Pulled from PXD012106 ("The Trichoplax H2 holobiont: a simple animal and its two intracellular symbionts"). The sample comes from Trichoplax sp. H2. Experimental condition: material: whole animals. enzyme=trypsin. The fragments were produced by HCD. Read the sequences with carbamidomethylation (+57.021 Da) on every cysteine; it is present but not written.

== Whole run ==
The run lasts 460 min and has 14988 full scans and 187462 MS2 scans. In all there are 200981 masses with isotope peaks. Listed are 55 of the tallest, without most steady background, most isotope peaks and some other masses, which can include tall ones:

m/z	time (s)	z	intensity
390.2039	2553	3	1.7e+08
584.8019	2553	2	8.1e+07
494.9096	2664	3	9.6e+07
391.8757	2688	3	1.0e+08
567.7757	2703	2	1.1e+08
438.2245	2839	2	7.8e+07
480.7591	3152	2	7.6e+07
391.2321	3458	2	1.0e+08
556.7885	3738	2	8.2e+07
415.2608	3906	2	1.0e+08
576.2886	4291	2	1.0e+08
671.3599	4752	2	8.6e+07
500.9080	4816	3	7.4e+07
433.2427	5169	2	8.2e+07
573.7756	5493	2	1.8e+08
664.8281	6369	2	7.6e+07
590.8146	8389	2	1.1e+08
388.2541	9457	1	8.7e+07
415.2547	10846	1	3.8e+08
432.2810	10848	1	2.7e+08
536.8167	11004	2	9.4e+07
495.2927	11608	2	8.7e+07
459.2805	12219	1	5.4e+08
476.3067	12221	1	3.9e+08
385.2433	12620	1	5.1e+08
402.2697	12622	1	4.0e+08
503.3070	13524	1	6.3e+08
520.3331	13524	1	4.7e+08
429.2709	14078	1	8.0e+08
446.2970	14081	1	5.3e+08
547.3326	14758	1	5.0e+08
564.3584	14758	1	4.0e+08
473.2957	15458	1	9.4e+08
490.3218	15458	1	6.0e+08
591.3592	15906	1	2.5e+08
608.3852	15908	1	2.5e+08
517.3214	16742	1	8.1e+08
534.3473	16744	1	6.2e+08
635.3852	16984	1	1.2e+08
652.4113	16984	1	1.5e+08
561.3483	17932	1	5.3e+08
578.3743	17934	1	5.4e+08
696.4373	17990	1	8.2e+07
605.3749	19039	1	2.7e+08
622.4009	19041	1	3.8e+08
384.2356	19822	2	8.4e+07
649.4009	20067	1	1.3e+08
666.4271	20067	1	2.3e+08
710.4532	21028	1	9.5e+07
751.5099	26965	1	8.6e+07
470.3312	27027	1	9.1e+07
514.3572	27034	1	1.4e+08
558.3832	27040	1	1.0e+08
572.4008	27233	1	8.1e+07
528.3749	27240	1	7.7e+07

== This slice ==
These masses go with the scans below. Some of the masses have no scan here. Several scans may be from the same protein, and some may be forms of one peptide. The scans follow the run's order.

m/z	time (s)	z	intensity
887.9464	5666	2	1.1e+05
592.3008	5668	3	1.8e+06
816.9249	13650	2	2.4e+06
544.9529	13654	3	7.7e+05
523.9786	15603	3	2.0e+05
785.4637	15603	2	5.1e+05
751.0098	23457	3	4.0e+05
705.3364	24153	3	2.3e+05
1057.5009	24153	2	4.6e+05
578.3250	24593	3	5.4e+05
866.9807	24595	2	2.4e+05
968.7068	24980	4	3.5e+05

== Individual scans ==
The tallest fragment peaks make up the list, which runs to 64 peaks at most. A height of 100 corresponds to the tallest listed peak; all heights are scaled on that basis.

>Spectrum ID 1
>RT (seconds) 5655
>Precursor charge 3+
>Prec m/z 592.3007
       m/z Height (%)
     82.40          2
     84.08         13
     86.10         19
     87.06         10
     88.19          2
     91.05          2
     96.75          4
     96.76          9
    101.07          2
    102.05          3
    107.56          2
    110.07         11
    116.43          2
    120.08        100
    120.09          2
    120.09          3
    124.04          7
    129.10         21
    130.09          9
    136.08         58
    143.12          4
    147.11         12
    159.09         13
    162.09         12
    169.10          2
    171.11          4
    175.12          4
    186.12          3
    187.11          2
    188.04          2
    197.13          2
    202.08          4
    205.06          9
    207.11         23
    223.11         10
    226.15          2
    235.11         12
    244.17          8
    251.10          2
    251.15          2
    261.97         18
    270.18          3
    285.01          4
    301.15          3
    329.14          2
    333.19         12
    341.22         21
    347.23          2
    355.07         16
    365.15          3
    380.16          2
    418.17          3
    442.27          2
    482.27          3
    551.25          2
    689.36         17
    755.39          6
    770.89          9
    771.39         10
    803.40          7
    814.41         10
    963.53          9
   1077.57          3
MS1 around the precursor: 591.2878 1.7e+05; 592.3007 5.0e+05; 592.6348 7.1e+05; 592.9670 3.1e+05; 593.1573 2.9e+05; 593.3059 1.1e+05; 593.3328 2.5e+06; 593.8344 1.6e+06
Peptide matches: {"FSYSNVNPGRPNTPPK": "99%"}
Protein: Serine/threonine-protein phosphatase (TRIADDRAFT_30170, B3S6H7, Trichoplax adhaerens)
Fragment annotation: 147.11 [y1], 244.17 [y2], 341.22 [y3], 171.11 [y3^2+], 442.27 [y4], 963.53 [y9], 482.27 [y9^2+], 1077.57 [y10], 689.36 [y13^2+], 770.89 [y14^2+], 814.41 [y15^2+], 235.11 [b2], 129.10 [y1-18], 130.09 [y1-17], 226.15 [y2-18], 380.16 [b3-18], 207.11 [a2], 202.08 [int(SN)], 223.11 [int(SY-28)], 251.10 [int(SY)], 301.15 [int(SNV)], 365.15 [int(YSN)], 84.08 [imm. K-17], 87.06 [imm. N], 120.08 [imm. F], 136.08 [imm. Y], 771.39 [y14^2+ isotope]

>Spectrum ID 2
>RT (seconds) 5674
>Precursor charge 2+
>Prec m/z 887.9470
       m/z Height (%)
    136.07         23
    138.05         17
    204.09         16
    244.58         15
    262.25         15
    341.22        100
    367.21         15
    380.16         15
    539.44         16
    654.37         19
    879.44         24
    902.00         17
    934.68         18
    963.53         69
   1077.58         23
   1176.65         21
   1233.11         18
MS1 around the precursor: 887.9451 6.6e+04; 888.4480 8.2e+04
Same neutral mass as scan 1, at another charge and at about the same time. The peaks in common include that scan's y3, y9 and y10.
Peptide matches: {"FSYSNVNPGRPNTPPK": "90%"}
Protein: Serine/threonine-protein phosphatase (TRIADDRAFT_30170, B3S6H7, Trichoplax adhaerens)
Fragment annotation: 341.22 [y3], 963.53 [y9], 1077.58 [y10], 1176.65 [y11], 380.16 [b3-18], 879.44 [parent-17^2+], 136.07 [imm. Y]

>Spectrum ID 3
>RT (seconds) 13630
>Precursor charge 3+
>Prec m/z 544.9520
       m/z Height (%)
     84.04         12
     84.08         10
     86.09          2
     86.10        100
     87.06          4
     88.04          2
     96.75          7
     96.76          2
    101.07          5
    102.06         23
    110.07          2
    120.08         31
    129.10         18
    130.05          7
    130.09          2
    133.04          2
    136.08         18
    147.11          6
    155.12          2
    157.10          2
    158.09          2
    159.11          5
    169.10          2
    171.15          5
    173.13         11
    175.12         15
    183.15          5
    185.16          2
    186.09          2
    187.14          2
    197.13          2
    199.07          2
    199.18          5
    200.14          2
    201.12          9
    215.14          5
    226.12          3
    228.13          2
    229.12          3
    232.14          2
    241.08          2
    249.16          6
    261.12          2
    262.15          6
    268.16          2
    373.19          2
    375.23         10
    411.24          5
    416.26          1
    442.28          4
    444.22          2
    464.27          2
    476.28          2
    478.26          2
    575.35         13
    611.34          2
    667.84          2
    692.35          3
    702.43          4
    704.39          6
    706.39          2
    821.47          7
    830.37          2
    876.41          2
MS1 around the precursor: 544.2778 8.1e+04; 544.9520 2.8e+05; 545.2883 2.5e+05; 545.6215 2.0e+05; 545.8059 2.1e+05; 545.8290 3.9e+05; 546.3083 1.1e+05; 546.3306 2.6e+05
Peptide matches: {"(+42.01)-SETDKLNVESIISR": "99%"}
Protein: Serine/threonine-protein phosphatase (TRIADDRAFT_30170, B3S6H7, Trichoplax adhaerens)
Fragment annotation: 175.12 [y1], 262.15 [y2], 375.23 [y3], 575.35 [y5], 130.05 [b1], 158.09 [y1-17], 241.08 [b2-18], 102.06 [a1], 173.13 [int(SI-28)], 200.14 [int(LN-28)], 201.12 [int(SI)], 228.13 [int(LN)], 229.12 [int(VE)], 84.04 [imm. E-18], 84.08 [imm. K-17], 86.10 [imm. L/I], 87.06 [imm. N], 88.04 [imm. D]

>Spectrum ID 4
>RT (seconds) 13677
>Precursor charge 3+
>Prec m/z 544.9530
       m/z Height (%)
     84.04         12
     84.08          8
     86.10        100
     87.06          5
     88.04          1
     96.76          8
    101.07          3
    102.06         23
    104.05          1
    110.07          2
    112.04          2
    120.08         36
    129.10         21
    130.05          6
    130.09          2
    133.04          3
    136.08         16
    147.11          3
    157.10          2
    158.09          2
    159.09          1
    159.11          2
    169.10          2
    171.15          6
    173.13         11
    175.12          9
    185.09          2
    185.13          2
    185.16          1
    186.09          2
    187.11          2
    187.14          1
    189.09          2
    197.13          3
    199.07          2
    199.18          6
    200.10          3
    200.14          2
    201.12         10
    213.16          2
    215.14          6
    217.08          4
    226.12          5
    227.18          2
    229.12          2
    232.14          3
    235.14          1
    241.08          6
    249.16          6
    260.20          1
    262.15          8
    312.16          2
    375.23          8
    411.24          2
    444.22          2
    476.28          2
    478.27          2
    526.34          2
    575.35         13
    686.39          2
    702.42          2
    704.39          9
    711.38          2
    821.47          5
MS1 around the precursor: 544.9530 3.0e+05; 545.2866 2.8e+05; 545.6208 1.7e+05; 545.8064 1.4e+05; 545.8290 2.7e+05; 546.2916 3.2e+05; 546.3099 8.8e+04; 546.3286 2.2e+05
The same precursor as scan 3. Shared peaks include that scan's b1, y1, y2, y3 and y5.
Peptide matches: {"(+42.01)-SETDKLNVESIISR": "90%"}
Protein: Serine/threonine-protein phosphatase (TRIADDRAFT_30170, B3S6H7, Trichoplax adhaerens)
Fragment annotation: 175.12 [y1], 262.15 [y2], 375.23 [y3], 575.35 [y5], 704.39 [y6], 130.05 [b1], 158.09 [y1-17], 686.39 [y6-18], 241.08 [b2-18], 102.06 [a1], 173.13 [int(SI-28)], 189.09 [int(TD-28)], 199.07 [int(TD-18)], 199.18 [int(II-28)], 201.12 [int(SI)], 217.08 [int(TD)], 227.18 [int(II)], 229.12 [int(VE)], 84.04 [imm. E-18], 84.08 [imm. K-17], 86.10 [imm. L/I], 87.06 [imm. N], 88.04 [imm. D]

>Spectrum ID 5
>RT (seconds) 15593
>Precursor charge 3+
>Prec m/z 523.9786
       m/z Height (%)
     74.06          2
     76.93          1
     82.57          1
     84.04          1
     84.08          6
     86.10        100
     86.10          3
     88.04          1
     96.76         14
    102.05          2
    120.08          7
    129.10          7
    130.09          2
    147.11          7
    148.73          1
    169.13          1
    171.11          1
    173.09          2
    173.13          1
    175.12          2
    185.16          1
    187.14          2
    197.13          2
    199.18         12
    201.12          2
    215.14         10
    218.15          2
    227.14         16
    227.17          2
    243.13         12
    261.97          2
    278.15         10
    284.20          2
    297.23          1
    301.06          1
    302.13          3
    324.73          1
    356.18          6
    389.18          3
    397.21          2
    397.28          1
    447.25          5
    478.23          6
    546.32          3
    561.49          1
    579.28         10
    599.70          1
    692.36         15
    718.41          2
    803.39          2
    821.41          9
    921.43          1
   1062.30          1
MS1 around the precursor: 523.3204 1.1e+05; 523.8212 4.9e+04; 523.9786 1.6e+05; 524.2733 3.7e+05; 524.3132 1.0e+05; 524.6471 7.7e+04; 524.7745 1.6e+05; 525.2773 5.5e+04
Peptide matches: {"ILGILIDNATVGATAK": "99%"}
Protein: Peptidase M24 domain-containing protein (TRIADDRAFT_64279, B3S8A7, Trichoplax adhaerens)
Fragment annotation: 147.11 [y1], 74.06 [y1^2+], 218.15 [y2], 447.25 [y5], 546.32 [y6], 718.41 [y8], 227.17 [b2], 284.20 [b3], 397.28 [b4], 129.10 [y1-18], 130.09 [y1-17], 201.12 [y2-17], 199.18 [a2], 171.11 [int(LG)], 173.09 [int(AT)], 84.08 [imm. K-17], 86.10 [imm. L/I], 88.04 [imm. D]

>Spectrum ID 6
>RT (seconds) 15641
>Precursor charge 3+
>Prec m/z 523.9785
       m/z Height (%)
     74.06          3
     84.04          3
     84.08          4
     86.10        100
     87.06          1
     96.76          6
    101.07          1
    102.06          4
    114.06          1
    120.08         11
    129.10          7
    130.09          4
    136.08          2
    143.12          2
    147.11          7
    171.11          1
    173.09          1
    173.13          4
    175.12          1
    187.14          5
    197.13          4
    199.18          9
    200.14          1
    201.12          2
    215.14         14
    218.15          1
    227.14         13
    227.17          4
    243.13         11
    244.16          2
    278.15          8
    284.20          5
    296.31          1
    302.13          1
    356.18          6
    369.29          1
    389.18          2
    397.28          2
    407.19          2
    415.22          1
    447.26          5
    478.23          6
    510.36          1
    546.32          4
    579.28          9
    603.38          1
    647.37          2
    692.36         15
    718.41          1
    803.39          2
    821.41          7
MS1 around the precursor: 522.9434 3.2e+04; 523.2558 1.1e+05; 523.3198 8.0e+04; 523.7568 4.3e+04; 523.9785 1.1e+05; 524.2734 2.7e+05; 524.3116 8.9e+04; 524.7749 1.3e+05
Same precursor as scan 5. Shared peaks include that scan's b3, b4, y1, y1^2+, y2, y5, y6 and y8.
Peptide matches: {"ILGILIDNATVGATAK": "99%"}
Protein: Peptidase M24 domain-containing protein (TRIADDRAFT_64279, B3S8A7, Trichoplax adhaerens)
Fragment annotation: 147.11 [y1], 74.06 [y1^2+], 218.15 [y2], 447.26 [y5], 546.32 [y6], 647.37 [y7], 718.41 [y8], 227.17 [b2], 284.20 [b3], 397.28 [b4], 510.36 [b5], 129.10 [y1-18], 130.09 [y1-17], 200.14 [y2-18], 201.12 [y2-17], 199.18 [a2], 369.29 [a4], 143.12 [int(LG-28)], 171.11 [int(LG)], 173.09 [int(AT)], 84.08 [imm. K-17], 86.10 [imm. L/I], 87.06 [imm. N]

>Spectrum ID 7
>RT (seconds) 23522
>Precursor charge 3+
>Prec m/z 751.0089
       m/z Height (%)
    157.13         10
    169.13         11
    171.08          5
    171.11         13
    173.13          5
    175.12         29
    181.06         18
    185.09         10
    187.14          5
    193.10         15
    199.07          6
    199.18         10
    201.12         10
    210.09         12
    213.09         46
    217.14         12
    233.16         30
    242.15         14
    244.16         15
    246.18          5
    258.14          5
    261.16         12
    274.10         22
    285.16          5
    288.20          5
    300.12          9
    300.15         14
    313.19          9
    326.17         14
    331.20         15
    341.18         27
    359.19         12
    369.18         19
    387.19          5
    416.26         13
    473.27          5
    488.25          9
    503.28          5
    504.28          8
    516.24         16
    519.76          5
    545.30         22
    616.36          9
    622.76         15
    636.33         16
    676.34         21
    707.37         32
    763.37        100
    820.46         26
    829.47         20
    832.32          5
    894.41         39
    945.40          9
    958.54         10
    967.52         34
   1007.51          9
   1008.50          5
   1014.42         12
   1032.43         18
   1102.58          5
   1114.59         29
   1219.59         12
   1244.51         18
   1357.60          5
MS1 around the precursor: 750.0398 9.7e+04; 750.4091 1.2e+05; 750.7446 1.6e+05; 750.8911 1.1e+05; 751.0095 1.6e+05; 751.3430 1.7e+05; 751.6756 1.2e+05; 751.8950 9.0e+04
Peptide matches: {"IFCCHGGLSPDLMSMEQIR": "99%"}
Protein: Serine/threonine-protein phosphatase (TRIADDRAFT_30170, B3S6H7, Trichoplax adhaerens)
Fragment annotation: 175.12 [y1], 288.20 [y2], 416.26 [y3], 545.30 [y4], 676.34 [y5], 763.37 [y6], 894.41 [y7], 1007.51 [y8], 1219.59 [y10], 261.16 [b2], 832.32 [b7], 945.40 [b8], 1032.43 [b9], 1244.51 [b11], 622.76 [b11^2+], 1357.60 [b12], 1014.42 [b9-18], 233.16 [a2], 258.14 [int(GLS)], 300.12 [int(SPD)], 326.17 [int(PDL)]

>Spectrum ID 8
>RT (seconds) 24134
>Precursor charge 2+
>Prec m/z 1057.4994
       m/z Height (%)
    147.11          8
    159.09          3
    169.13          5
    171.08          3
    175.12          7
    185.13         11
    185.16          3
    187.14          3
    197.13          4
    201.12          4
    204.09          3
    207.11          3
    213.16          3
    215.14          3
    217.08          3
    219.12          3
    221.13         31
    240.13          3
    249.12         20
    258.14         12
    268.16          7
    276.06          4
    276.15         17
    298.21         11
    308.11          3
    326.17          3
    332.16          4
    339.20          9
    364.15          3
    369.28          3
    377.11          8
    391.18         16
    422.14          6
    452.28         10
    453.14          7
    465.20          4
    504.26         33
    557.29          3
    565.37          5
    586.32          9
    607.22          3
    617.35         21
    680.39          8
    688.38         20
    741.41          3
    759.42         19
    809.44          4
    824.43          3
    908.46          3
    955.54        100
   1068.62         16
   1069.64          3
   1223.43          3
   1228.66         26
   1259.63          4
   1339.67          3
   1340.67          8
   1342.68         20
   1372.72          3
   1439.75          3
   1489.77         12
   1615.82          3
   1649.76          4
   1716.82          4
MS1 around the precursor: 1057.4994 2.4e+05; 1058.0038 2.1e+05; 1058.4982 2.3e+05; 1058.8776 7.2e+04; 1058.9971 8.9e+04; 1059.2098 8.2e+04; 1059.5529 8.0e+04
Peptide matches: {"TFTDCFNCLPVAAILDEK": "99%"}
Protein: Serine/threonine-protein phosphatase (TRIADDRAFT_30170, B3S6H7, Trichoplax adhaerens)
Fragment annotation: 147.11 [y1], 276.15 [y2], 391.18 [y3], 504.26 [y4], 617.35 [y5], 688.38 [y6], 759.42 [y7], 955.54 [y9], 1068.62 [y10], 1228.66 [y11], 1342.68 [y12], 1489.77 [y13], 249.12 [b2], 465.20 [b4], 258.14 [y2-18], 741.41 [y7-18], 332.16 [b3-18], 607.22 [b5-18], 221.13 [a2], 169.13 [int(PV-28)], 185.13 [int(AI)], 197.13 [int(PV)], 217.08 [int(TD)], 268.16 [int(PVA)], 276.06 [int(DC)], 298.21 [int(AIL)], 308.11 [int(CF)], 339.20 [int(PVAA)], 364.15 [int(FTD)], 377.11 [int(TDC)], 452.28 [int(PVAAI)], 565.37 [int(PVAAIL)]

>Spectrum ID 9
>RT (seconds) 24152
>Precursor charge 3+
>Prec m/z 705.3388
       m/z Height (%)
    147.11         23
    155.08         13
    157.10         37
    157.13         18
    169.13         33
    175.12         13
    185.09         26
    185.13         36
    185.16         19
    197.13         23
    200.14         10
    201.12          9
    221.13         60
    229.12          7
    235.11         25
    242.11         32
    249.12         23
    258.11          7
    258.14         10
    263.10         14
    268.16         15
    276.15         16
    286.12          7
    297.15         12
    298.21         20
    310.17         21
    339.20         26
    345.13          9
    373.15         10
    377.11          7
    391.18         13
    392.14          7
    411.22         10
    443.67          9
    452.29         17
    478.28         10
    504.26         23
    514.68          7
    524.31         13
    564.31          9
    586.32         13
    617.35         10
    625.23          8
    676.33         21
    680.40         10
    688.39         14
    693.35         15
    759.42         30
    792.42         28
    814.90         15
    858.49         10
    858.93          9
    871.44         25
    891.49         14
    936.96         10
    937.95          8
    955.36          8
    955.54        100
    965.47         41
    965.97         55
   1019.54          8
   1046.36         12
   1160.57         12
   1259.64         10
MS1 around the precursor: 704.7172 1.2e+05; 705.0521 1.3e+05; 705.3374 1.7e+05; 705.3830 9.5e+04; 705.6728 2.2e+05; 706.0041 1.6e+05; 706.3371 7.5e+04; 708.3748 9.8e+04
The same neutral mass as scan 8, in a different charge state and at about the same time. Recurring here: that scan's y1, y2, y3, y4, y5, y6, y7 and y9.
Peptide matches: {"TFTDCFNCLPVAAILDEK": "99%"}
Protein: Serine/threonine-protein phosphatase (TRIADDRAFT_30170, B3S6H7, Trichoplax adhaerens)
Fragment annotation: 147.11 [y1], 276.15 [y2], 391.18 [y3], 504.26 [y4], 617.35 [y5], 688.39 [y6], 759.42 [y7], 858.49 [y8], 955.54 [y9], 478.28 [y9^2+], 249.12 [b2], 625.23 [b5], 1046.36 [b8], 258.14 [y2-18], 221.13 [a2], 268.16 [int(PVA)], 298.21 [int(AIL)], 339.20 [int(PVAA)], 377.11 [int(TDC)], 452.29 [int(PVAAI)]
Another precursor seems to contribute: DFEQVVEFIER (2+, m/z 705.85): 175.12 [y1], 263.10 [b2], 392.14 [b3], 564.31 [y4], 693.35 [y5], 792.42 [y6], 891.49 [y7], 1019.54 [y8]

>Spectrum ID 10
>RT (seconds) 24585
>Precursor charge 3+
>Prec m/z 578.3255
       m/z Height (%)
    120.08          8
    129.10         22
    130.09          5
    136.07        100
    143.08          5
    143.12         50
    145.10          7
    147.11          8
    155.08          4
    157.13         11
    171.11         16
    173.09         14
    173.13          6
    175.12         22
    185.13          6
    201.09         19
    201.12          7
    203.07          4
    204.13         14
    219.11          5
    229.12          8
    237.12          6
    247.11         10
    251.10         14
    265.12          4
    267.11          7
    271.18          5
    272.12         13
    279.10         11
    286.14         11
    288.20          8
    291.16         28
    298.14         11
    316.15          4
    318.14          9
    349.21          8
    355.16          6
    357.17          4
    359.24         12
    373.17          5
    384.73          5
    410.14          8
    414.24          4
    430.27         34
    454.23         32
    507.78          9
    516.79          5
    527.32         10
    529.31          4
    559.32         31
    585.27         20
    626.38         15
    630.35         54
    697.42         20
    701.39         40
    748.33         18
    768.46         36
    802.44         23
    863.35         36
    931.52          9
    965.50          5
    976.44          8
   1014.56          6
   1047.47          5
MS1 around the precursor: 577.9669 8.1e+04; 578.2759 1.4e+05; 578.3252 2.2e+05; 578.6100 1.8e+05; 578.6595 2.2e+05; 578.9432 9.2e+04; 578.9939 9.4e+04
Peptide matches: {"KADVIVAAYTAAEAALR": "99%"}
Protein: Peptidase M24 domain-containing protein (TRIADDRAFT_64279, B3S8A7, Trichoplax adhaerens)
Fragment annotation: 175.12 [y1], 288.20 [y2], 359.24 [y3], 430.27 [y4], 559.32 [y5], 630.35 [y6], 701.39 [y7], 802.44 [y8], 965.50 [y9], 414.24 [b4], 527.32 [b5], 626.38 [b6], 697.42 [b7], 349.21 [b7^2+], 768.46 [b8], 384.73 [b8^2+], 931.52 [b9], 516.79 [b10^2+], 271.18 [y2-17], 298.14 [b3-17], 1014.56 [b10-18], 507.78 [b10-18^2+], 143.08 [int(AA)], 145.10 [int(TA-28)], 155.08 [int(TA-18)], 157.13 [int(AL-28)], 173.09 [int(TA)], 185.13 [int(AL)], 201.09 [int(AE)], 237.12 [int(YT-28)], 247.11 [int(YT-18)], 265.12 [int(YT)], 272.12 [int(AAE)], 136.07 [imm. Y]
Another precursor seems to contribute: GLDSIAEAIDYMYSGK (3+, m/z 578.28): 147.11 [y1], 171.11 [b2], 204.13 [y2], 286.14 [b3], 291.16 [y3], 373.17 [b4], 454.23 [y4], 585.27 [y5], 748.33 [y6], 863.35 [y7], 976.44 [y8], 1047.47 [y9]

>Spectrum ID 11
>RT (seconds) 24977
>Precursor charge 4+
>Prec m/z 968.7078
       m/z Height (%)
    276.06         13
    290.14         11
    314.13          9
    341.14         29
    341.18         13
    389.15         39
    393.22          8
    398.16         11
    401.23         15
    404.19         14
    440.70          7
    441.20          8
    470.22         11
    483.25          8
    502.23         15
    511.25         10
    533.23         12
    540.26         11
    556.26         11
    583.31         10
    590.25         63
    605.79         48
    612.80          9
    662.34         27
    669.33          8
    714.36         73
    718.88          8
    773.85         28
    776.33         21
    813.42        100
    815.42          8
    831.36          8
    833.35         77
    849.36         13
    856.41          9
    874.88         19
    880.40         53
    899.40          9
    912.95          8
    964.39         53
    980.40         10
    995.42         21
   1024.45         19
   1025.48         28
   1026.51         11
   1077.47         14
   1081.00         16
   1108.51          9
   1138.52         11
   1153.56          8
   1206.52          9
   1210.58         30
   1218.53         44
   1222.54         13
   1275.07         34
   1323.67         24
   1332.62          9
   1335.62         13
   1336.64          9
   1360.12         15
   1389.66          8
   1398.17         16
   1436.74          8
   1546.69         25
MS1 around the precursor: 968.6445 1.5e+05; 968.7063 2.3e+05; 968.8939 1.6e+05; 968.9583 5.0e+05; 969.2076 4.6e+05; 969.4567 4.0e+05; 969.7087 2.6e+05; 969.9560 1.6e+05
Peptide matches: {"IMRPTDVPDQGLLCDLLWSDPDKEIMGWGENDR": "99%"}
Protein: Serine/threonine-protein phosphatase (TRIADDRAFT_30170, B3S6H7, Trichoplax adhaerens)
Fragment annotation: 290.14 [y2], 404.19 [y3], 533.23 [y4], 590.25 [y5], 776.33 [y6], 833.35 [y7], 964.39 [y8], 1077.47 [y9], 1206.52 [y10], 1546.69 [y13], 773.85 [y13^2+], 831.36 [y14^2+], 874.88 [y15^2+], 1024.45 [y17^2+], 1081.00 [y18^2+], 1138.52 [y19^2+], 1218.53 [y20^2+], 1275.07 [y21^2+], 1360.12 [y23^2+], 401.23 [b3], 714.36 [b6], 813.42 [b7], 1153.56 [b10], 1210.58 [b11], 605.79 [b11^2+], 1323.67 [b12], 662.34 [b12^2+], 1436.74 [b13], 718.88 [b13^2+], 856.41 [b15^2+], 912.95 [b16^2+], 1398.17 [b24^2+], 1389.66 [b24-17^2+], 276.06 [int(CD)], 314.13 [int(PTD)], 341.14 [int(PDQ)], 341.18 [int(PDK)], 389.15 [int(LCD)], 398.16 [int(PDQG)], 470.22 [int(PDKE)], 502.23 [int(LLCD)], 511.25 [int(PDQGL)], 583.31 [int(PDKEI)]

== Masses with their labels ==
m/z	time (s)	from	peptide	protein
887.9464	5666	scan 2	FSYSNVNPGRPNTPPK	Serine/threonine-protein phosphatase (B3S6H7)
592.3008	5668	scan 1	FSYSNVNPGRPNTPPK	Serine/threonine-protein phosphatase (B3S6H7)
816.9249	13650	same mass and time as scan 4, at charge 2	(+42.01)-SETDKLNVESIISR	Serine/threonine-protein phosphatase (B3S6H7)
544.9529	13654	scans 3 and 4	(+42.01)-SETDKLNVESIISR	Serine/threonine-protein phosphatase (B3S6H7)
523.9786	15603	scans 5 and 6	ILGILIDNATVGATAK	Peptidase M24 domain-containing protein (B3S8A7)
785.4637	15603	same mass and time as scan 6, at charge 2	ILGILIDNATVGATAK	Peptidase M24 domain-containing protein (B3S8A7)
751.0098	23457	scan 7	IFCCHGGLSPDLMSMEQIR	Serine/threonine-protein phosphatase (B3S6H7)
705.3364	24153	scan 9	TFTDCFNCLPVAAILDEK	Serine/threonine-protein phosphatase (B3S6H7)
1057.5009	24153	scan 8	TFTDCFNCLPVAAILDEK	Serine/threonine-protein phosphatase (B3S6H7)
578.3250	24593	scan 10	KADVIVAAYTAAEAALR	Peptidase M24 domain-containing protein (B3S8A7)
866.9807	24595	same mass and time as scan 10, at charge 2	KADVIVAAYTAAEAALR	Peptidase M24 domain-containing protein (B3S8A7)
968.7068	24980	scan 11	IMRPTDVPDQGLLCDLLWSDPDKEIMGWGENDR	Serine/threonine-protein phosphatase (B3S6H7)

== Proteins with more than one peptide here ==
- Scans 1, 2, 3, 4, 7, 8, 9 and 11: 5 peptides of Serine/threonine-protein phosphatase (TRIADDRAFT_30170, B3S6H7, Trichoplax adhaerens). These scans cover residues 2-15, 151-187, 189-221 and 304-319 of its 328 residues.
- Scans 5, 6 and 10: 2 peptides of Peptidase M24 domain-containing protein (TRIADDRAFT_64279, B3S8A7, Trichoplax adhaerens). These scans cover residues 35-50 and 143-159 of its 385 residues.